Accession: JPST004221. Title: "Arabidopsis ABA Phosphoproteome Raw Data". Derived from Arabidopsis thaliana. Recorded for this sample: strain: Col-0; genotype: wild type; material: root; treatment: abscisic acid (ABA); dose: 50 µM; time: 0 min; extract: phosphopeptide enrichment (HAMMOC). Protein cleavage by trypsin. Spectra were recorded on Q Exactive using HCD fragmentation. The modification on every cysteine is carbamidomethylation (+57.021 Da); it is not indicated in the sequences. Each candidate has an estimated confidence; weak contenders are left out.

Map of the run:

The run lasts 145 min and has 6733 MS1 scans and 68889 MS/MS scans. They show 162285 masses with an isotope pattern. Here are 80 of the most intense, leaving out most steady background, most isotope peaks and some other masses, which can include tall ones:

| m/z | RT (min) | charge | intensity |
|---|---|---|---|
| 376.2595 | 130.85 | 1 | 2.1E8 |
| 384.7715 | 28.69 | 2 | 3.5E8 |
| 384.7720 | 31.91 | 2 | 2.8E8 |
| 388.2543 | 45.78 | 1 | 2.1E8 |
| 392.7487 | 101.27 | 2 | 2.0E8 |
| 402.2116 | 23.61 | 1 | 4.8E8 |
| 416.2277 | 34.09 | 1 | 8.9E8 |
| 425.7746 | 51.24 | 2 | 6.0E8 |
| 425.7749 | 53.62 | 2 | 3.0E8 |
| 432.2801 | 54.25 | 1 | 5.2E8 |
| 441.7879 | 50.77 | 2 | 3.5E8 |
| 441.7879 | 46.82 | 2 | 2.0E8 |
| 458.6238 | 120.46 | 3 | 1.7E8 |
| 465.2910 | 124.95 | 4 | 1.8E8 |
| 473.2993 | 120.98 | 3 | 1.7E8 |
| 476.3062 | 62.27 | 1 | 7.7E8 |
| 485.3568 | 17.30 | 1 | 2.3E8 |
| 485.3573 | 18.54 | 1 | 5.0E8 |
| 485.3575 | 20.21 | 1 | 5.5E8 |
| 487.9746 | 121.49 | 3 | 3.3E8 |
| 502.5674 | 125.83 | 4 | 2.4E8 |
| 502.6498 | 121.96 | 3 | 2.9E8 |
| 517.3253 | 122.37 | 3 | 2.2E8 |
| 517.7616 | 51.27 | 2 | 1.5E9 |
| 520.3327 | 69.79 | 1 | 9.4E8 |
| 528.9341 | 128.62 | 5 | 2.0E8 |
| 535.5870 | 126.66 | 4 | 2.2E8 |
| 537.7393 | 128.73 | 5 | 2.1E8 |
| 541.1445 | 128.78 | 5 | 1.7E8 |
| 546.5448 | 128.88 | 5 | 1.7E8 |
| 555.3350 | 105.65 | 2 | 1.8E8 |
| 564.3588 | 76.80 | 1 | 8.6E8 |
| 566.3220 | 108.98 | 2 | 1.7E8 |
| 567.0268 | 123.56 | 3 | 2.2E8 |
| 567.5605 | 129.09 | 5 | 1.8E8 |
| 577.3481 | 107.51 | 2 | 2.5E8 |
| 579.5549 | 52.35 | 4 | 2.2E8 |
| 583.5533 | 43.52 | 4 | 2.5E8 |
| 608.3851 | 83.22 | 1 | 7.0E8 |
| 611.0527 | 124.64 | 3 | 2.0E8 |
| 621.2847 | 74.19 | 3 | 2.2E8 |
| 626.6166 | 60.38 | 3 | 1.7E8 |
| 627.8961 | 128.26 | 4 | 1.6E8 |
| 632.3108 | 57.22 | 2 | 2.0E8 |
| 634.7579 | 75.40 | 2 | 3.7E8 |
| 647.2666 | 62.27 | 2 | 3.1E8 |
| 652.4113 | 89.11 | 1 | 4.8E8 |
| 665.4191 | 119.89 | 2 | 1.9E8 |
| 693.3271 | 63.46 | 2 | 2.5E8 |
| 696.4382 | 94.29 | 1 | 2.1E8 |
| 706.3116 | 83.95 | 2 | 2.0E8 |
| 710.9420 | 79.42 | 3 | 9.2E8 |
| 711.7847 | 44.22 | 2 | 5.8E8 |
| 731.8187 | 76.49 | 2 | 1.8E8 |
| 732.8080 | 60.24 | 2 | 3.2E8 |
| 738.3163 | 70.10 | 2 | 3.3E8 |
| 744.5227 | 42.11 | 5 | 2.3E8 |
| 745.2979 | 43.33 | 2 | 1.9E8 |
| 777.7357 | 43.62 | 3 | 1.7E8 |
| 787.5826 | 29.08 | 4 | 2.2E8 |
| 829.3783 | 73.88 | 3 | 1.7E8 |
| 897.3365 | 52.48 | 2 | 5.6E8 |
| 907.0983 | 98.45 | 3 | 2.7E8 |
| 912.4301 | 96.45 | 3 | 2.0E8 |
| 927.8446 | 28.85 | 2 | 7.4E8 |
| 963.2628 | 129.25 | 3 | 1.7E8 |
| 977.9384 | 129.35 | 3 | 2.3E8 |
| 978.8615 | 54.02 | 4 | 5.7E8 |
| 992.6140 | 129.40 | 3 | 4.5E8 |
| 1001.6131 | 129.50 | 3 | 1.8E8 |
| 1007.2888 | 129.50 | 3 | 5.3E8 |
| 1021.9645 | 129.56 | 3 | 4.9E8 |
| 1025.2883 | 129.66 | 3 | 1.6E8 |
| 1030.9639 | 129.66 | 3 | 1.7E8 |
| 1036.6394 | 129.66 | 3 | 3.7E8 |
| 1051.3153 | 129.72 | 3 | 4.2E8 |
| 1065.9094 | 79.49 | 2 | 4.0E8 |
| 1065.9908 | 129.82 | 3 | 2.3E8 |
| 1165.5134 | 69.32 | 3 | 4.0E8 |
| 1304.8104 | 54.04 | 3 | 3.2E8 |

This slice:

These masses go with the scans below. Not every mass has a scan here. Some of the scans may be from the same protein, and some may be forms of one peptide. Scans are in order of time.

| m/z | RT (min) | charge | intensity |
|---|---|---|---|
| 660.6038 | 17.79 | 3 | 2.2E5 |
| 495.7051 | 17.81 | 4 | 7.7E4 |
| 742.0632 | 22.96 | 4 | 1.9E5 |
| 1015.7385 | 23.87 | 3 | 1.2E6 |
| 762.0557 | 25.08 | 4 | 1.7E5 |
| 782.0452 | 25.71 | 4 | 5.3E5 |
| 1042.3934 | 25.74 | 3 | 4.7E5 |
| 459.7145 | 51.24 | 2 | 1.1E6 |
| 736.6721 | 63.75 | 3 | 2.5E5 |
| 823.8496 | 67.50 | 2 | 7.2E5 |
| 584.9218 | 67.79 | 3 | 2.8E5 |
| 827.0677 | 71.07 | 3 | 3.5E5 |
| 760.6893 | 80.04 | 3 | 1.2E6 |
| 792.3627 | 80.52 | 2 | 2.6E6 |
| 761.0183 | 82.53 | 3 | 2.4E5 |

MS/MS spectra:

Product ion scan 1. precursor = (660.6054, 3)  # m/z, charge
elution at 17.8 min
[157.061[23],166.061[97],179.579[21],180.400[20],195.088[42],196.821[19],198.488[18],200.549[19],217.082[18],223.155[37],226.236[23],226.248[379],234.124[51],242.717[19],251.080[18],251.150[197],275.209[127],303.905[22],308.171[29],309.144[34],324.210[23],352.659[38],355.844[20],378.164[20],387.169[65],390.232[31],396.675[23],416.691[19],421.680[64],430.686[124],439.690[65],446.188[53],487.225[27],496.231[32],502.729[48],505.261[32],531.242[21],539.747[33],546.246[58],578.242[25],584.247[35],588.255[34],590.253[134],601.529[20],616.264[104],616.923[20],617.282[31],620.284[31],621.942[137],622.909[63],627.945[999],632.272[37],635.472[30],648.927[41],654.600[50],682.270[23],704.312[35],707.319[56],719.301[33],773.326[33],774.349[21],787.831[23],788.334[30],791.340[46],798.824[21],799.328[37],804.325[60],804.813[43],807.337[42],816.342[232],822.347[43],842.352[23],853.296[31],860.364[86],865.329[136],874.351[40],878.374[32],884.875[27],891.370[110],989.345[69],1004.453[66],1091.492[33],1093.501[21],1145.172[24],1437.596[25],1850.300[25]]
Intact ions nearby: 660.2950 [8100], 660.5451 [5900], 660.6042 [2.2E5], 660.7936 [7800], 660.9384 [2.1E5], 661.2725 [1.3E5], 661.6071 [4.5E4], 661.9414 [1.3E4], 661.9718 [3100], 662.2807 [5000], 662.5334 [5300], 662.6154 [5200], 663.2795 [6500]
Fragment annotation:
mz,ion
195.088,int(HG)
223.155,a2
251.150,b2
275.209,y2
308.171,b3
309.144,b6++
352.659,b7++
387.169,b8-H2O++
390.232,y3
430.686,b9-H2O++
439.690,b9++
446.188,y8-H3PO4++
487.225,b10-H2O++
496.231,b10++
502.729,y9-H3PO4++
505.261,y4
546.246,y10-H3PO4++
588.255,b12-H3PO4++
617.282,b6
620.284,y5
622.909,y17+++
627.945,precursor-H3PO4+++
654.600,precursor-H2O+++
682.270,y12++
704.312,b7
707.319,y6
719.301,y14-H3PO4++
773.326,b8-H2O
787.831,y15-H3PO4++
788.334,y15-H3PO4++ isotope
791.340,b8
804.325,y7-H2O
816.342,y16-H3PO4++
822.347,y7
853.296,b16++
860.364,b9-H2O
865.329,y16++
878.374,b9
884.875,y17-H3PO4++
891.370,y8-H3PO4
989.345,y8
1004.453,y9-H3PO4
1091.492,y10-H3PO4
1437.596,y14-H3PO4
Sequence: IHGHGDSSSLS[Phospho]DSDDDKK (near certain)

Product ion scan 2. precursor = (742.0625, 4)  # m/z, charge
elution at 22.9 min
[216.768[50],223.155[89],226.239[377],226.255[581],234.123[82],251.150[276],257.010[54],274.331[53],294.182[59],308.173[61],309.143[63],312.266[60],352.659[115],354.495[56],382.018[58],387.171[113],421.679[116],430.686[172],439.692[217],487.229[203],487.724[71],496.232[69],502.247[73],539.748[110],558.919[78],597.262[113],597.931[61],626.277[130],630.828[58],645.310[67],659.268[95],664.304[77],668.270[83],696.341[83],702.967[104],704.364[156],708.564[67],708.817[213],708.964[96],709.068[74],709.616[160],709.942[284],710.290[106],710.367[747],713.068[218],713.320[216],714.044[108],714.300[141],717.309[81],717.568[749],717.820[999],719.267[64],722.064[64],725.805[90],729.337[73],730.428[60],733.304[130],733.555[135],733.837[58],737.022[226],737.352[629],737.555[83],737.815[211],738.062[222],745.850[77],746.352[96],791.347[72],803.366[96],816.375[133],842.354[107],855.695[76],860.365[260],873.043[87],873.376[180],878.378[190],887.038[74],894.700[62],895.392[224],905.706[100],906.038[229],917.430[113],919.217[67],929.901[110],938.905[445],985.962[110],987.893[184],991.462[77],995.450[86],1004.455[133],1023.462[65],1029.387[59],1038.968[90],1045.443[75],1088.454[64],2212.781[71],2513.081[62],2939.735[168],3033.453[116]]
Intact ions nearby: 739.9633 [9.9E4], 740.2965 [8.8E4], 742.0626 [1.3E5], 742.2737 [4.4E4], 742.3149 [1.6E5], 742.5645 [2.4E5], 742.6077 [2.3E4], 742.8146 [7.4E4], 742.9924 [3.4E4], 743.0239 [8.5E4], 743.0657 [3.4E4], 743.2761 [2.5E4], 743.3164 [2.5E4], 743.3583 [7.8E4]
Compared with scan 1, this peptide measures about 985.43 Da heavier. The peaks in common include that scan's b2, b3, b6++, b7++, b8, b9, b9++ and b10++.
Fragment annotation:
mz,ion
223.155,a2
251.150,b2
294.182,y2
308.173,b3
309.143,b6++
352.659,b7++
387.171,b8-H2O++
430.686,b9-H2O++
439.692,b9++
487.229,b10-H2O++
496.232,b10++
502.247,b5
539.748,b11++
597.262,b12++
630.828,y12++
717.568,precursor-H3PO4++++
717.820,precursor-H3PO4++++ isotope
729.337,y7
737.352,y14-NH3++
737.555,precursor-H2O++++
737.815,precursor-NH3++++
738.062,precursor-NH3++++ isotope
745.850,y14++
746.352,y14++ isotope
791.347,b8
803.366,y15++
816.375,y8
860.365,b9-H2O
878.378,b9
895.392,y17-H3PO4++
905.706,y26+++
906.038,y26+++ isotope
917.430,y9
938.905,y18-H3PO4++
987.893,y18++
991.462,b10
995.450,y19-H3PO4++
1004.455,y10
1038.968,y20-H3PO4++
Sequence: IHGHGDSSSLSDS[Phospho]DDDKKSTSSSSSSFK (near certain)

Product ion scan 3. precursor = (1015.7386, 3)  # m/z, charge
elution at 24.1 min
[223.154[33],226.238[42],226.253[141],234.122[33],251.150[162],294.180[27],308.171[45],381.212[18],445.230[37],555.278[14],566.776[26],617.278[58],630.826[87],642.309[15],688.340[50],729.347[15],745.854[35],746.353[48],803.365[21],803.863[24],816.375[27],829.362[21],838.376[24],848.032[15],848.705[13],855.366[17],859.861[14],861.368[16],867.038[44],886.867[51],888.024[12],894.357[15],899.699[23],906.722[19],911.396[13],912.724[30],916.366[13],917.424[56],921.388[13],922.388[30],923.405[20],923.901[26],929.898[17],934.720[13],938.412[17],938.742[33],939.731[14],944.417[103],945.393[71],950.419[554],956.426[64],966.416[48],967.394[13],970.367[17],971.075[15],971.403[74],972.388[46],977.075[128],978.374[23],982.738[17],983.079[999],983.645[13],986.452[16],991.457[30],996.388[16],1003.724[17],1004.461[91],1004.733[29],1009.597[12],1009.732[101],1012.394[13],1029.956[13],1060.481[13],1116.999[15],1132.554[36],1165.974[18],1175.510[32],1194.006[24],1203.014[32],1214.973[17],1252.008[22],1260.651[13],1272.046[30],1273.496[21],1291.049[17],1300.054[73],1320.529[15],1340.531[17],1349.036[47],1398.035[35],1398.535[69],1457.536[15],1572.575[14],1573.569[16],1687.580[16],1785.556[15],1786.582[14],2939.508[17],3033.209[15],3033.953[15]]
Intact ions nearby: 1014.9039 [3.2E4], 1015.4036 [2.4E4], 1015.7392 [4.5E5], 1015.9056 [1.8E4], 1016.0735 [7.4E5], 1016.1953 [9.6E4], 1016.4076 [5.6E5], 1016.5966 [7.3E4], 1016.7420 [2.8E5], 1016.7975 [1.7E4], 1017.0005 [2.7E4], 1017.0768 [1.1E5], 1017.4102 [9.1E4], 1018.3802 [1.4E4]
Compared with scan 2, this peptide measures about 79.97 Da heavier. Shared peaks include that scan's y2, y7, y8, y9, y10, y12++, y14++ and y15++.
Fragment annotation:
mz,ion
223.154,a2
251.150,b2
294.180,y2
308.171,b3
381.212,y3
445.230,b4
555.278,y5
566.776,y11++
617.278,b6
630.826,y12++
642.309,y6
688.340,y13++
729.347,y7
745.854,y14++
746.353,y14++ isotope
803.365,y15++
803.863,y15++ isotope
816.375,y8
886.867,y16++
917.424,y9
972.388,b18-H3PO4++
983.079,precursor-H3PO4+++
986.452,y10-H2O
991.457,b10
1004.461,y10
1009.732,precursor-H2O+++
1012.394,b18-H2O++
1060.481,b11-H3PO4
1132.554,y11
1165.974,y22-H3PO4++
1175.510,b12-H3PO4
1214.973,y22++
1252.008,y24-H3PO4++
1260.651,y12
1273.496,b12
1320.529,y25-H3PO4++
1349.036,y26-H3PO4++
1398.035,y26++
1398.535,y26++ isotope
1457.536,b14-H3PO4
1572.575,b15-H3PO4
1573.569,b15-H3PO4 isotope
1687.580,b16-H3PO4
1785.556,b16
Sequence: IHGHGDSSSLS[Phospho]DS[Phospho]DDDKKSTSSSSSSFK (likely); or IHGHGDS[Phospho]SSLSDS[Phospho]DDDKKSTSSSSSSFK (long shot); or IHGHGDSSS[Phospho]LSDS[Phospho]DDDKKSTSSSSSSFK (long shot); or IHGHGDSS[Phospho]SLSDS[Phospho]DDDKKSTSSSSSSFK (long shot)

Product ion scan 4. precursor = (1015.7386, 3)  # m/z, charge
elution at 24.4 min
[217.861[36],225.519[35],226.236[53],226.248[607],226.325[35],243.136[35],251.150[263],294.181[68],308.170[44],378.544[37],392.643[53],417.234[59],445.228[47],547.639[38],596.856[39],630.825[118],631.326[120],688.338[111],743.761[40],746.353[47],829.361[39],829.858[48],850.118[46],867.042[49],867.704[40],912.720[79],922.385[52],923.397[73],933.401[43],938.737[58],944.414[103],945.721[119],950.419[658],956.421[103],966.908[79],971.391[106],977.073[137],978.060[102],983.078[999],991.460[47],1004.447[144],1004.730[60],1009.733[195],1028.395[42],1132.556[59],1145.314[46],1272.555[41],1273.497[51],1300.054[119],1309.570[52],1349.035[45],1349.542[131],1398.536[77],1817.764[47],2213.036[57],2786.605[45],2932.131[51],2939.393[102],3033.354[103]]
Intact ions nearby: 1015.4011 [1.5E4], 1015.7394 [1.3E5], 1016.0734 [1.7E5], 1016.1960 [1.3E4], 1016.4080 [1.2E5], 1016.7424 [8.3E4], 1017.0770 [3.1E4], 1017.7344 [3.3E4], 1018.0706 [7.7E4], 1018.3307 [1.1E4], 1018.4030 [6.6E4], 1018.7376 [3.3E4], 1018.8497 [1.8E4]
Fragment annotation:
mz,ion
251.150,b2
294.181,y2
308.170,b3
417.234,a4
445.228,b4
630.825,y12++
631.326,y12++ isotope
688.338,y13++
983.078,precursor-H3PO4+++
991.460,b10
1004.447,y10
1009.733,precursor-H2O+++
1132.556,y11
1273.497,b12
1349.035,y26-H3PO4++
1349.542,y26-H3PO4++ isotope
2932.131,y27
Sequence: IHGHGDSSSLS[Phospho]DS[Phospho]DDDKKSTSSSSSSFK (toss-up); or IHGHGDS[Phospho]SSLSDS[Phospho]DDDKKSTSSSSSSFK (long shot); or IHGHGDSS[Phospho]SLSDS[Phospho]DDDKKSTSSSSSSFK (long shot); or IHGHGDSSS[Phospho]LSDS[Phospho]DDDKKSTSSSSSSFK (long shot)

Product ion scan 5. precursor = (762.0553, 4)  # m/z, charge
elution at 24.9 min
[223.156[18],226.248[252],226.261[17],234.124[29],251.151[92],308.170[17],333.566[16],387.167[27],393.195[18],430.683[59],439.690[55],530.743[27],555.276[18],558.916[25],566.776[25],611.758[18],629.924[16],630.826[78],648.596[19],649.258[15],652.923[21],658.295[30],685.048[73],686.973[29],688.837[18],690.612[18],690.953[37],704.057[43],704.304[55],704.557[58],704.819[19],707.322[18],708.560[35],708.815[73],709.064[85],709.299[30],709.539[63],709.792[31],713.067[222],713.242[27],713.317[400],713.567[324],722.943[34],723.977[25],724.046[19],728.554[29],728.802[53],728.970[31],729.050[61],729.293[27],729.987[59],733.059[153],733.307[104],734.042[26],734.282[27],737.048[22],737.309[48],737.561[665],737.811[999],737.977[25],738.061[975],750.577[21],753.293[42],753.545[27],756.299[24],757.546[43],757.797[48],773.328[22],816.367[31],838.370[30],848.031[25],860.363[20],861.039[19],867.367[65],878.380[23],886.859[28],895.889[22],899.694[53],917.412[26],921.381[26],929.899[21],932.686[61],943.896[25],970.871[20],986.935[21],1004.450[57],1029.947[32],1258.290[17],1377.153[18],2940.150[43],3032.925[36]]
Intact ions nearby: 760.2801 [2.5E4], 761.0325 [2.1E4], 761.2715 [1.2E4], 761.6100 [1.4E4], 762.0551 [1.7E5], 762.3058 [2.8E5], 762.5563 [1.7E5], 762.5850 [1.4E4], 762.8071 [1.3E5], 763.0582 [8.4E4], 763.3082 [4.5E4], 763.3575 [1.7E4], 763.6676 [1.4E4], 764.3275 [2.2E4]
Fragment annotation:
mz,ion
223.156,a2
251.151,b2
308.170,b3
387.167,b8-H2O++
430.683,b9-H2O++
439.690,b9++
530.743,b11-H3PO4++
555.276,y5
566.776,y11++
629.924,y17+++
630.826,y12++
704.304,b7
737.561,precursor-H3PO4++++
737.811,precursor-H3PO4++++ isotope
738.061,precursor-H3PO4++++ 2nd isotope
757.546,precursor-H2O++++
757.797,precursor-NH3++++
773.328,b8-H2O
816.367,y8
860.363,b9-H2O
878.380,b9
886.859,y16++
917.412,y9
1004.450,y10
Sequence: IHGHGDSSSLS[Phospho]DS[Phospho]DDDKKSTSSSSSSFK (toss-up); or IHGHGDSS[Phospho]SLSDS[Phospho]DDDKKSTSSSSSSFK (long shot); or IHGHGDSSS[Phospho]LSDS[Phospho]DDDKKSTSSSSSSFK (long shot)

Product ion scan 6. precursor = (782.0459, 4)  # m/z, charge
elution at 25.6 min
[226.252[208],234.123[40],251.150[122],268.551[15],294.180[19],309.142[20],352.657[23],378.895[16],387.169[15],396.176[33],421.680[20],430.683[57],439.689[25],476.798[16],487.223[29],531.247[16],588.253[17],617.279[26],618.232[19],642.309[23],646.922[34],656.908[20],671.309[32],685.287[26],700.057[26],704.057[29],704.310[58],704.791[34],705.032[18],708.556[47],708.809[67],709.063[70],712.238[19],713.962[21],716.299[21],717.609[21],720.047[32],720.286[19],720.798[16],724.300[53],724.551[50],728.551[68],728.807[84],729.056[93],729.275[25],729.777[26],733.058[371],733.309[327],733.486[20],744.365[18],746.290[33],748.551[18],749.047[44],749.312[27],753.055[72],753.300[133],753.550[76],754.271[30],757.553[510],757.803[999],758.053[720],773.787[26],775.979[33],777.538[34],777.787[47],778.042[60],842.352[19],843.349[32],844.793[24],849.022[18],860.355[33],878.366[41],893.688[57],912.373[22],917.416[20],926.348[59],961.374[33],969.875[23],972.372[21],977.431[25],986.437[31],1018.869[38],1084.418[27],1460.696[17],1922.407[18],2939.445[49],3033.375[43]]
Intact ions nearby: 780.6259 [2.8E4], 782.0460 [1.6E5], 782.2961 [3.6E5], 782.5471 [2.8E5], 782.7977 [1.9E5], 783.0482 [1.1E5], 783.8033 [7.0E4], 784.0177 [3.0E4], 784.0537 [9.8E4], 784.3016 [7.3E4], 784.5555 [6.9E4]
Compared with scan 2, the neutral mass is about 159.93 Da heavier. The peaks in common include that scan's b2, b6++, b7++, b9, b9++, y2 and y9.
Fragment annotation:
mz,ion
251.150,b2
294.180,y2
309.142,b6++
352.657,b7++
387.169,b8-H2O++
396.176,b8++
430.683,b9-H2O++
439.689,b9++
487.223,b10-H2O++
588.253,b12-H3PO4++
617.279,b6
618.232,y16+++
642.309,y6
704.310,b7
712.238,y18+++
729.275,b14-H3PO4++
729.777,b14-H3PO4++ isotope
757.553,precursor-H3PO4++++
757.803,precursor-H3PO4++++ isotope
758.053,precursor-H3PO4++++ 2nd isotope
777.538,precursor-H2O++++
777.787,precursor-NH3++++
778.042,precursor-NH3++++ isotope
843.349,y15++
860.355,b9-H2O
878.366,b9
917.416,y9
986.437,y10-H3PO4
1018.869,y18-H3PO4++
1084.418,y10
Sequence: IHGHGDSSSLS[Phospho]DS[Phospho]DDDKKS[Phospho]TSSSSSSFK (toss-up); or IHGHGDSSSLS[Phospho]DS[Phospho]DDDKKSTSS[Phospho]SSSSFK (long shot); or IHGHGDSSSLS[Phospho]DS[Phospho]DDDKKSTS[Phospho]SSSSSFK (long shot); or IHGHGDSS[Phospho]SLSDS[Phospho]DDDKKS[Phospho]TSSSSSSFK (long shot)

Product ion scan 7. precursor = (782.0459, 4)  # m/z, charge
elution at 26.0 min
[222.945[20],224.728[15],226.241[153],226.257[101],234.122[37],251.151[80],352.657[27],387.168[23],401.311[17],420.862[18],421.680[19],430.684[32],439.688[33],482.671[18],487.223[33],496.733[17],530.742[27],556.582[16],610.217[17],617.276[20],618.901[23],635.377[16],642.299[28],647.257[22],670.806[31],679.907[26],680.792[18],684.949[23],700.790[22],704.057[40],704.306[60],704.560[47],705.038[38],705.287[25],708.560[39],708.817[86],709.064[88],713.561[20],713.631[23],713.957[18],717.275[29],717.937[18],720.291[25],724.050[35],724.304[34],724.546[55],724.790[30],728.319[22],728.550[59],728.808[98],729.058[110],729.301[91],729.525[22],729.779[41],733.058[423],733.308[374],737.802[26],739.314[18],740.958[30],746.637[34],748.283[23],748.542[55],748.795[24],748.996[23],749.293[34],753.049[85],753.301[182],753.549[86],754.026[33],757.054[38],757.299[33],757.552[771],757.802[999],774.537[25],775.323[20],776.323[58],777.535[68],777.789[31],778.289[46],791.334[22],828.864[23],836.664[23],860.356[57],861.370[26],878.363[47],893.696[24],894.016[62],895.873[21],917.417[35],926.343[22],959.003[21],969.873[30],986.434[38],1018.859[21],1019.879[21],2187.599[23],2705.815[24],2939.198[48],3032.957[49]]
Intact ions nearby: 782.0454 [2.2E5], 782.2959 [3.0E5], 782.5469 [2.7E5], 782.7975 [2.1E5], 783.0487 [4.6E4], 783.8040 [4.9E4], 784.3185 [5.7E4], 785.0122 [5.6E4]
Fragment annotation:
mz,ion
251.151,b2
352.657,b7++
387.168,b8-H2O++
430.684,b9-H2O++
439.688,b9++
487.223,b10-H2O++
530.742,b11-H3PO4++
617.276,b6
642.299,y6
670.806,y12++
704.306,b7
728.319,y13++
757.552,precursor-H3PO4++++
757.802,precursor-H3PO4++++ isotope
777.535,precursor-H2O++++
777.789,precursor-NH3++++
791.334,b8
860.356,b9-H2O
878.363,b9
917.417,y9
959.003,y26+++
986.434,y10-H3PO4
1018.859,y18-H3PO4++
Sequence: IHGHGDSSSLS[Phospho]DS[Phospho]DDDKKS[Phospho]TSSSSSSFK (toss-up); or IHGHGDSSS[Phospho]LSDS[Phospho]DDDKKS[Phospho]TSSSSSSFK (long shot); or IHGHGDSSSLS[Phospho]DS[Phospho]DDDKKSTSS[Phospho]SSSSFK (long shot); or IHGHGDSSSLS[Phospho]DS[Phospho]DDDKKSTS[Phospho]SSSSSFK (long shot)

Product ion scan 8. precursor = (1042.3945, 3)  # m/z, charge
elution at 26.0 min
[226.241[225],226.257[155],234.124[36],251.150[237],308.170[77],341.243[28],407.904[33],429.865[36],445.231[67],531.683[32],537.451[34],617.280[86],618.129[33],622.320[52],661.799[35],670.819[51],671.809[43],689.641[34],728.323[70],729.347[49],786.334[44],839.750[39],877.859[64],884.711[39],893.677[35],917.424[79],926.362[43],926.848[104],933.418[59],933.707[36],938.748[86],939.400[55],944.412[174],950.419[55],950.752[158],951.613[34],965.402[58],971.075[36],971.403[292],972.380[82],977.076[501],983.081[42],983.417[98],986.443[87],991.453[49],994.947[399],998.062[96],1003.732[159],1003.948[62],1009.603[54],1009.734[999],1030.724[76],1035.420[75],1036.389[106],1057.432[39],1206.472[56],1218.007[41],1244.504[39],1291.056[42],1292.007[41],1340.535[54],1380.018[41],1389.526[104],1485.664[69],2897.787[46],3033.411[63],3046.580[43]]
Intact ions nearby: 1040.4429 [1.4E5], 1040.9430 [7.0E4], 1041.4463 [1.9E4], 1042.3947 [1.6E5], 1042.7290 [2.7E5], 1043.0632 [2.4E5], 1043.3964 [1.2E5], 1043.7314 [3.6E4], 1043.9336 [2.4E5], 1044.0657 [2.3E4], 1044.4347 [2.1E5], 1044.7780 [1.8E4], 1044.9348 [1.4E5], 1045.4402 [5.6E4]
Fragment annotation:
mz,ion
251.150,b2
308.170,b3
445.231,b4
617.280,b6
661.799,y12-H2O++
728.323,y13++
729.347,y7
877.859,y16-H3PO4++
917.424,y9
926.848,y16++
986.443,y10-H3PO4
991.453,b10
1009.734,precursor-H3PO4+++
1036.389,precursor-H2O+++
Sequence: IHGHGDSSSLS[Phospho]DS[Phospho]DDDKKS[Phospho]TSSSSSSFK (long shot); or IHGHGDS[Phospho]SSLSDS[Phospho]DDDKKS[Phospho]TSSSSSSFK (long shot); or IHGHGDSSS[Phospho]LSDS[Phospho]DDDKKS[Phospho]TSSSSSSFK (long shot); or IHGHGDSS[Phospho]SLSDS[Phospho]DDDKKS[Phospho]TSSSSSSFK (long shot)

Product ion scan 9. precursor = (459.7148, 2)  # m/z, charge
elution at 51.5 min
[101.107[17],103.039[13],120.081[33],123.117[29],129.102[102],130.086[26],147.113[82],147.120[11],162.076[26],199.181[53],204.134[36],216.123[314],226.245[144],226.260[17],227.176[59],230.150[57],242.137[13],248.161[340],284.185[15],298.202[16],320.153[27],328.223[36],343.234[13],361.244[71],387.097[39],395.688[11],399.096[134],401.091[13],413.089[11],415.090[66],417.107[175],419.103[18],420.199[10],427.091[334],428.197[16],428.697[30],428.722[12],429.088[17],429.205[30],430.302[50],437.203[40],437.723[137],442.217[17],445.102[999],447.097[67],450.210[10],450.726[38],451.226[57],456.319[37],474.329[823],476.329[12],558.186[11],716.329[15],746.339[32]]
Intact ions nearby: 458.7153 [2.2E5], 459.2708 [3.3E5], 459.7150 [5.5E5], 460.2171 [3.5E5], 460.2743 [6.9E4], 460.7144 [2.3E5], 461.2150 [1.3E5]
Fragment annotation: no assignments
Sequence: no peptide assigned

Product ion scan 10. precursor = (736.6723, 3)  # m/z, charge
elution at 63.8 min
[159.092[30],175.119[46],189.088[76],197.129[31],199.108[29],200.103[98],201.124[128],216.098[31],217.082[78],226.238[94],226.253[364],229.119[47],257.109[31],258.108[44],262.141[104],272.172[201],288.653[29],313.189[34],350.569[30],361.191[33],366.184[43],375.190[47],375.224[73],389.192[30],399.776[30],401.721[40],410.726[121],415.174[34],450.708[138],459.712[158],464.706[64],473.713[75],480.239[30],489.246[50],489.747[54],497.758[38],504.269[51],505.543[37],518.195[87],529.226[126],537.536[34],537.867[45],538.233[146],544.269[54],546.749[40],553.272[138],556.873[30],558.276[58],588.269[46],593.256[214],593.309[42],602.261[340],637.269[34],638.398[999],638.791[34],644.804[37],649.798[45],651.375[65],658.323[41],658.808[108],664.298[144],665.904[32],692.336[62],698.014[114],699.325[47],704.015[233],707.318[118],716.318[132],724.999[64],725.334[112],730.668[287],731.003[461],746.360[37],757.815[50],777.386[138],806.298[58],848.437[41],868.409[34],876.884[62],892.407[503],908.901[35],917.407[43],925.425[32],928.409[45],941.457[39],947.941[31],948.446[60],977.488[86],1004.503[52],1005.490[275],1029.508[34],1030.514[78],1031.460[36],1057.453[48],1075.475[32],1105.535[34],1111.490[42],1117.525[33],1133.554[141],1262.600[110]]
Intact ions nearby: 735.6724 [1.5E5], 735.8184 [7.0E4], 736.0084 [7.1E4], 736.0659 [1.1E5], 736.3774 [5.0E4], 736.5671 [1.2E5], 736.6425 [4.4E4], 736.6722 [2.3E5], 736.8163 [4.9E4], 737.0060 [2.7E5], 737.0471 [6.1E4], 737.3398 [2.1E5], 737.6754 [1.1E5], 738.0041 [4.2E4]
Fragment annotation:
mz,ion
201.124,a2
229.119,b2
258.108,int(EQ)
262.141,y2
288.653,b5-NH3++
375.190,b7-H3PO4++
375.224,y3
389.192,y6++
415.174,b7-H2O++
464.706,b8-H2O++
473.713,b8++
489.246,b9-H3PO4++
489.747,b9-H3PO4++ isotope
504.269,y4
518.195,int(DICE)
529.226,b9-H2O++
538.233,b9++
553.272,b10-H3PO4++
558.276,y9-H2O++
593.256,b10-H2O++
593.309,b5
602.261,b10++
649.798,b11-H2O++
658.808,b11++
664.298,y5
704.015,precursor-H3PO4+++
707.318,b12-H2O++
716.318,b12++
730.668,precursor-H2O+++
731.003,precursor-NH3+++
777.386,y6
848.437,b8-H3PO4
868.409,b15-H3PO4++
876.884,y14++
892.407,y7
917.407,b15++
928.409,b8-H2O
941.457,y16-H3PO4++
977.488,b9-H3PO4
1005.490,y8
1031.460,b17++
1057.453,b9-H2O
1075.475,b9
1105.535,b10-H3PO4
1133.554,y9
1262.600,y10
Sequence: EVARHS[Phospho]SVEQIDICEIDK (likely); or EVARHSS[Phospho]VEQIDICEIDK (long shot)

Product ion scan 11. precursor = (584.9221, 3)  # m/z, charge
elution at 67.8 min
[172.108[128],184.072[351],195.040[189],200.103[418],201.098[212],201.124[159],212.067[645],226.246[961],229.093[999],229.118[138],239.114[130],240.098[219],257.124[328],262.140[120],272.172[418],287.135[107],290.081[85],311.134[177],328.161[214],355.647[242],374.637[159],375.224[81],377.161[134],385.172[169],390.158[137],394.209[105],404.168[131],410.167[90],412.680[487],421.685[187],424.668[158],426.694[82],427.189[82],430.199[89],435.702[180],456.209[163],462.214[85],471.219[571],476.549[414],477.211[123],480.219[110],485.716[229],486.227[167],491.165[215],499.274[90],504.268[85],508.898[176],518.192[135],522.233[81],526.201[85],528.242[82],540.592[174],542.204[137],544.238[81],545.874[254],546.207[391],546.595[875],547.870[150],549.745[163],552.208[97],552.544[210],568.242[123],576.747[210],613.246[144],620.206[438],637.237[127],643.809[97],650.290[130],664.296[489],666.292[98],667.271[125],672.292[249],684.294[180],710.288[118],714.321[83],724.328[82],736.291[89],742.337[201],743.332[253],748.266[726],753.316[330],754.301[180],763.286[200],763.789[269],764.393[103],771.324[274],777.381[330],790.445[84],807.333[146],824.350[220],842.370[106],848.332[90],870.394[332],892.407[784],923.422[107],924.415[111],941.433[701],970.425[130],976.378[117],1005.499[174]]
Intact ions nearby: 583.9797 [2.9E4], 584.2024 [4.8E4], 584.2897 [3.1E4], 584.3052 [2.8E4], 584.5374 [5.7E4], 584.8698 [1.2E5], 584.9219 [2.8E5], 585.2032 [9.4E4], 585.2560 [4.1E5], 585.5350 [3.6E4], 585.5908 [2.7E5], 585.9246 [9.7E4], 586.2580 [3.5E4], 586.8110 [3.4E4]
Fragment annotation:
mz,ion
262.140,y2
374.637,b6++
375.224,y3
491.165,b4
504.268,y4
522.233,b5-H3PO4
620.206,b5
650.290,b6-H3PO4
664.296,y5
748.266,b6
777.381,y6
892.407,y7
976.378,b8
1005.499,y8
Sequence: HS[Phospho]SVEQIDICEIDK (toss-up); or HSS[Phospho]VEQIDICEIDK (long shot)

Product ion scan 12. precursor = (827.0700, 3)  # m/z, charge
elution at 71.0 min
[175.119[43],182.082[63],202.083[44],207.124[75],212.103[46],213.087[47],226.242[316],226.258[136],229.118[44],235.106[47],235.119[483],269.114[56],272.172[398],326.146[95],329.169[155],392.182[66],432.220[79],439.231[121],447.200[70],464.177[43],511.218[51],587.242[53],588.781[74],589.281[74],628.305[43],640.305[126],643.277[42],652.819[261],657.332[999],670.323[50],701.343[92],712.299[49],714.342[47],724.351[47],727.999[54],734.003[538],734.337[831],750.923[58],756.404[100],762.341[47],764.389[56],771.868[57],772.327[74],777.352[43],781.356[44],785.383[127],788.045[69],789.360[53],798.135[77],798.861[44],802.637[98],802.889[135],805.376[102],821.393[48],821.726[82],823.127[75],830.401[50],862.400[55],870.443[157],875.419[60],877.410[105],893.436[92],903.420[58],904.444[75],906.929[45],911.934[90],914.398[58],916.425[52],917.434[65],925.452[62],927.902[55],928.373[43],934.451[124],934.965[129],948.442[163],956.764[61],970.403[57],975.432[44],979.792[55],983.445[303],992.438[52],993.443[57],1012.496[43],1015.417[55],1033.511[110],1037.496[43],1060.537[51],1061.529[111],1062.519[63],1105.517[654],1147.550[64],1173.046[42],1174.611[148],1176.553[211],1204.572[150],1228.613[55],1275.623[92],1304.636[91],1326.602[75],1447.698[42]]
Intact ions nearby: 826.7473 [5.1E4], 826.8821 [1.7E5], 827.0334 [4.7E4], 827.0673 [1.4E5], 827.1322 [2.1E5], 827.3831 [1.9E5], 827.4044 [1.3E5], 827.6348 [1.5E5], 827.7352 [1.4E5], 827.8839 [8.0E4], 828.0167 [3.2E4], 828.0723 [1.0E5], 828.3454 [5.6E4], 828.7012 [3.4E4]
Fragment annotation:
mz,ion
329.169,y6++
392.182,int(YLD)
432.220,y4
439.231,int(NVPQ)
588.781,b11++
589.281,b11++ isotope
640.305,y6-NH3
657.332,y6
714.342,b7
756.404,y7
785.383,b8
805.376,b15++
821.393,precursor-NH3+++
821.726,precursor-NH3+++ isotope
862.400,b16++
870.443,y8
903.420,b17-NH3++
911.934,b17++
948.442,b9
1033.511,y9
1061.529,b10
1147.550,y10
1176.553,b11
1204.572,y11
1275.623,b12
Sequence: AKGNEDVAYLDVGNYNVPQGNNK (near certain)

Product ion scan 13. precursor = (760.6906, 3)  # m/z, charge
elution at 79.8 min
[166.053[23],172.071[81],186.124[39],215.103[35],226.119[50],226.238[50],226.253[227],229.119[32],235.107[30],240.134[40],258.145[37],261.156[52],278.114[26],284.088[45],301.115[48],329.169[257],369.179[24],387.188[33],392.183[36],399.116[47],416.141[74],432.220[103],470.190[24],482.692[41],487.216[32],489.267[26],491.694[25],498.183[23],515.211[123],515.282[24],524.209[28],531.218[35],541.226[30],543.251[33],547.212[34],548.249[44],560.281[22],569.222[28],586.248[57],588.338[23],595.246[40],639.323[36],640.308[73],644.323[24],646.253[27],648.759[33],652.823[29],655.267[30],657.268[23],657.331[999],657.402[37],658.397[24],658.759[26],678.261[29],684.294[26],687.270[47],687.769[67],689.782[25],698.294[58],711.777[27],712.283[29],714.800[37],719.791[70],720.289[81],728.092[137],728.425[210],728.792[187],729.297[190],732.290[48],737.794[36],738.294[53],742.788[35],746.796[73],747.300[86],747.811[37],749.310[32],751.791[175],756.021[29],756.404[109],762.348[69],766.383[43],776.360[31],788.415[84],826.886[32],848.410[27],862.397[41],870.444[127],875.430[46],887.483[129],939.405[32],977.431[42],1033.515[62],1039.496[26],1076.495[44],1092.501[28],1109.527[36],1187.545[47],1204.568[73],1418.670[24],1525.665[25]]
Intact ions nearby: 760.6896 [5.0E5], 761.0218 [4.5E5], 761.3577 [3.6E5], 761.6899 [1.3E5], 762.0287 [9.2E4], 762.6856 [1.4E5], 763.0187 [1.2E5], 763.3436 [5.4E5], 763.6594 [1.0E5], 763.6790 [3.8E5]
Relative to scan 12, this peptide measures about 199.14 Da lighter. Recurring here: that scan's y4, y6, y6++, y7, y8, y9 and y11. Shifted by that mass: scan 12's b7 to 515.211 (b5 here), b8 to 586.248 (b6 here), b9 to 749.310 (b7 here), b10 to 862.397 (b8 here), b11 to 977.431 (b9 here).
Fragment annotation:
mz,ion
172.071,b2
215.103,int(DV)
226.119,int(PQ)
229.119,int(LD)
235.107,int(AY)
261.156,y2
278.114,int(NY)
284.088,b3-NH3
301.115,b3
329.169,y6++
392.183,int(YLD)
399.116,b4-NH3
416.141,b4
432.220,y4
487.216,a5
498.183,b5-NH3
515.211,b5
543.251,y5-NH3
560.281,y5
569.222,b6-NH3
586.248,b6
640.308,y6-NH3
657.331,y6
732.290,b7-NH3
749.310,b7
756.404,y7
766.383,y14++
862.397,b8
870.444,y8
977.431,b9
1033.515,y9
1076.495,b10
1187.545,y11-NH3
1204.568,y11
1418.670,y13
Sequence: GNEDVAYLDVGNYNVPQGNNK (near certain)

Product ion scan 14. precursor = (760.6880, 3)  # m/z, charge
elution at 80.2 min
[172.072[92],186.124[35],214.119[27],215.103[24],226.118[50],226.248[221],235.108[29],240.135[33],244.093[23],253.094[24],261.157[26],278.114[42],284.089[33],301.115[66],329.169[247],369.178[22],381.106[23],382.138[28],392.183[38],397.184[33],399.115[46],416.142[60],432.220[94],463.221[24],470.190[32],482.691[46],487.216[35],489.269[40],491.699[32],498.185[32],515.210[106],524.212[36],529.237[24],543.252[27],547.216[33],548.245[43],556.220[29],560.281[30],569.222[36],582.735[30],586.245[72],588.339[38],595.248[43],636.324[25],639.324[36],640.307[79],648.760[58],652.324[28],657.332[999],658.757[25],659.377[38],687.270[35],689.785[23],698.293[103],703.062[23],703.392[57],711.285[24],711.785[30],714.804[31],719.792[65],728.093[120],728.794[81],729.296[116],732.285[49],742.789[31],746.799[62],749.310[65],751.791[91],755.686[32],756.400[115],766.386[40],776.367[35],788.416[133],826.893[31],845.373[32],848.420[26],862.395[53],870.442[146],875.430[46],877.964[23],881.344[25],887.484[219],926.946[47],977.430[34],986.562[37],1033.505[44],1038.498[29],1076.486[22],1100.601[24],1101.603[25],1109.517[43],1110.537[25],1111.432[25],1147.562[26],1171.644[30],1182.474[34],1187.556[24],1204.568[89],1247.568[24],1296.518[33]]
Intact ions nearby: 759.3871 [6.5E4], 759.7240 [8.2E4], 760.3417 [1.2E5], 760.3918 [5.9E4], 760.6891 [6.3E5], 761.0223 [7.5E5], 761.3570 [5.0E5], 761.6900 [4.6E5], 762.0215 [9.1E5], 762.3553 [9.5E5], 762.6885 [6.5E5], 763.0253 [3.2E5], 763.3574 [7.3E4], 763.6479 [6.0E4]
The same precursor as scan 13 and at about the same time. The peaks in common include scan 13's y5, y6, y6++, y7, y8, y9, y11 and y14++.
Fragment annotation:
mz,ion
172.072,b2
186.124,int(NV-CO)
214.119,int(NV)
215.103,int(DV)
226.118,int(PQ)
235.108,int(AY)
244.093,int(NE)
261.157,y2
278.114,int(NY)
284.089,b3-NH3
301.115,b3
329.169,y6++
392.183,int(YLD)
397.184,int(PQGN)
399.115,b4-NH3
416.142,b4
432.220,y4
463.221,int(AYLD)
487.216,a5
498.185,b5-NH3
515.210,b5
543.252,y5-NH3
560.281,y5
569.222,b6-NH3
586.245,b6
640.307,y6-NH3
652.324,y12++
657.332,y6
732.285,b7-NH3
749.310,b7
756.400,y7
766.386,y14++
845.373,b8-NH3
862.395,b8
870.442,y8
977.430,b9
1033.505,y9
1076.486,b10
1147.562,y10
1187.556,y11-NH3
1204.568,y11
Sequence: GNEDVAYLDVGNYNVPQGNNK (near certain)

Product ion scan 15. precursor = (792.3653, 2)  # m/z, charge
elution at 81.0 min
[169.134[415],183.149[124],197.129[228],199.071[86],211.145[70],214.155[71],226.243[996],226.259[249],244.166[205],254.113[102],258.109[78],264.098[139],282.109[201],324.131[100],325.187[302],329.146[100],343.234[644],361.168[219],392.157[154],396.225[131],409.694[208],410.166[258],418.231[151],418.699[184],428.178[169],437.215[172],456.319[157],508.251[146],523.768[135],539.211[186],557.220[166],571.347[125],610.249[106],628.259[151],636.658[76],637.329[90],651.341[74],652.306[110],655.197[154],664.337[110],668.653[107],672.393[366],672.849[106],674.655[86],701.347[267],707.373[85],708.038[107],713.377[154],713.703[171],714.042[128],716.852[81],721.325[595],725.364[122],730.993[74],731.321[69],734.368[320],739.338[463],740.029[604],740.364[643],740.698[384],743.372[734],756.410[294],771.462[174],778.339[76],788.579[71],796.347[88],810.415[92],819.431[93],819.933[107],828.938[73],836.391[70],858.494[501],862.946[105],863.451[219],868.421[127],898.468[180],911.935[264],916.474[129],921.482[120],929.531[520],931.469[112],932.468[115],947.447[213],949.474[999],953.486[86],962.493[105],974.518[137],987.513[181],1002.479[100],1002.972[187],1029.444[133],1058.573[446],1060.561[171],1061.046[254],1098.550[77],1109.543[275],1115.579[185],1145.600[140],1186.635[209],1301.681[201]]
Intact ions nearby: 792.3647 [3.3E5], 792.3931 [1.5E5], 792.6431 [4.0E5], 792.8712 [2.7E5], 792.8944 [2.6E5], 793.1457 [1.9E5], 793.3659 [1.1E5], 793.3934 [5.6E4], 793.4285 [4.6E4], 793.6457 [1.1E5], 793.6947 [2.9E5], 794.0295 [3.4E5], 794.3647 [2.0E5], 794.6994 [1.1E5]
Fragment annotation:
mz,ion
199.071,b2-H3PO4
329.146,int(QEA)
343.234,y3
428.178,b4-H3PO4
456.319,y4
557.220,b5-H3PO4
571.347,y5
628.259,b6-H3PO4
655.197,b5
672.393,y6
743.372,precursor-H3PO4++
771.462,y7
858.494,y8
929.531,y9
1058.573,y10
1186.635,y11
Sequence: [Acetyl]-S[Phospho]STQEASVTDLPVK (toss-up); or [Acetyl]-SS[Phospho]TQEASVTDLPVK (long shot); or [Acetyl]-SST[Phospho]QEASVTDLPVK (long shot)

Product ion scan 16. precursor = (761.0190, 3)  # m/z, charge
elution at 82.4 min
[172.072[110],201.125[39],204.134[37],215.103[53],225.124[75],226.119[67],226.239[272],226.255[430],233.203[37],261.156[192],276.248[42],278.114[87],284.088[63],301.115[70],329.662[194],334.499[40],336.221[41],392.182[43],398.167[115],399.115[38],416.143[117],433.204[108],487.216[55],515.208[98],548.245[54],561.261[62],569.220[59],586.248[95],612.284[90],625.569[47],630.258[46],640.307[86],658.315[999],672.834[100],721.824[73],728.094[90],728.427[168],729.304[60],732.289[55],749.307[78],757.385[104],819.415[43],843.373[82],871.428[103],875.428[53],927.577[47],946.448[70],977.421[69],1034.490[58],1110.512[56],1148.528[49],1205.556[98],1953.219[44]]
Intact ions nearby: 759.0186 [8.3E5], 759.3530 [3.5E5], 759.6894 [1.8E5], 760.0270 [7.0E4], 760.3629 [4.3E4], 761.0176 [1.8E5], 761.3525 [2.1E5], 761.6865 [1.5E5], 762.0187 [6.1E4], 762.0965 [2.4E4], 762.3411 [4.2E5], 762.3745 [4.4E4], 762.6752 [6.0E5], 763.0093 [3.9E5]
Against scan 13, the neutral mass is about 0.99 Da heavier. Shared peaks include scan 13's b2, b3, b4, b5, b6, b7, b9 and y2. Moved by the same mass, divided by the ion's charge: that scan's y4 to 433.204, y5 to 561.261, y6 to 658.315, y6++ to 329.662, y7 to 757.385.
Fragment annotation:
mz,ion
172.072,b2
215.103,int(DV)
226.119,int(PQ)
261.156,y2
278.114,int(NY)
284.088,b3-NH3
301.115,b3
329.662,y6++
392.182,int(YLD)
398.167,int(PQGN[Deamidated])
399.115,b4-NH3
416.143,b4
433.204,y4
487.216,a5
515.208,b5
561.261,y5
569.220,b6-NH3
586.248,b6
658.315,y6
732.289,b7-NH3
749.307,b7
757.385,y7
871.428,y8
977.421,b9
1034.490,y9
1148.528,y10
1205.556,y11
Sequence: GNEDVAYLDVGNYNVPQGN[Deamidated]NK (very likely)

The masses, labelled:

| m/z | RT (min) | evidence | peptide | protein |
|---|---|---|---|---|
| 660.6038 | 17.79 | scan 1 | IHGHGDSSSLS[Phospho]DSDDDKK | RTNLB4 |
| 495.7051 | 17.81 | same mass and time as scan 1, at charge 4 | IHGHGDSSSLS[Phospho]DSDDDKK | RTNLB4 |
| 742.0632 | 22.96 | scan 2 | IHGHGDSSSLSDS[Phospho]DDDKKSTSSSSSSFK | RTNLB4 |
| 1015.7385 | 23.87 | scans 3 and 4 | IHGHGDSSSLS[Phospho]DS[Phospho]DDDKKSTSSSSSSFK (site uncertain) | RTNLB4 |
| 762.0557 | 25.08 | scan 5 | IHGHGDSSSLS[Phospho]DS[Phospho]DDDKKSTSSSSSSFK (site uncertain) | RTNLB4 |
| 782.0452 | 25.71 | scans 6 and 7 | IHGHGDSSSLS[Phospho]DS[Phospho]DDDKKS[Phospho]TSSSSSSFK (uncertain) | RTNLB4, if the peptide is right |
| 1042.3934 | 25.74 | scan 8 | IHGHGDSSSLS[Phospho]DS[Phospho]DDDKKS[Phospho]TSSSSSSFK (site uncertain) | RTNLB4 |
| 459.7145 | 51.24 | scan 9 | unlabelled | - |
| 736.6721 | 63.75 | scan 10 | EVARHS[Phospho]SVEQIDICEIDK (site uncertain) | SPDSYN2 |
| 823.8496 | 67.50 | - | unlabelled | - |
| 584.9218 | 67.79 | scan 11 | HS[Phospho]SVEQIDICEIDK (site uncertain) | SPDSYN2 |
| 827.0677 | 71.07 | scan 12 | AKGNEDVAYLDVGNYNVPQGNNK | hypothetical protein (A0A7G2F0J1) |
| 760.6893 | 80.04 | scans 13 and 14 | GNEDVAYLDVGNYNVPQGNNK | hypothetical protein (A0A7G2F0J1) |
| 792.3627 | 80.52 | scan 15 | [Acetyl]-S[Phospho]STQEASVTDLPVK (site uncertain) | SPDSYN2 |
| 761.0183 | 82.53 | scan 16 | GNEDVAYLDVGNYNVPQGN[Deamidated]NK | hypothetical protein (A0A7G2F0J1) |

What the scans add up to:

- Scans 1, 2, 3, 5 and 8: 2 peptides of Reticulon-like protein B4 (RTNLB4, Q9FFS0). These scans cover residues 19-46 of its 257 residues. Scans 4, 6 and 7 may belong here too.
- Scans 10, 11 and 15: 3 peptides of Spermidine synthase 2 (SPDSYN2, O48661). These scans cover residues 2-15 and 141-158 of its 340 residues.
- Scans 12, 13, 14 and 16: 2 peptides of hypothetical protein (AT9943_LOCUS16537, A0A7G2F0J1). These scans cover residues 162-184 of its 625 residues.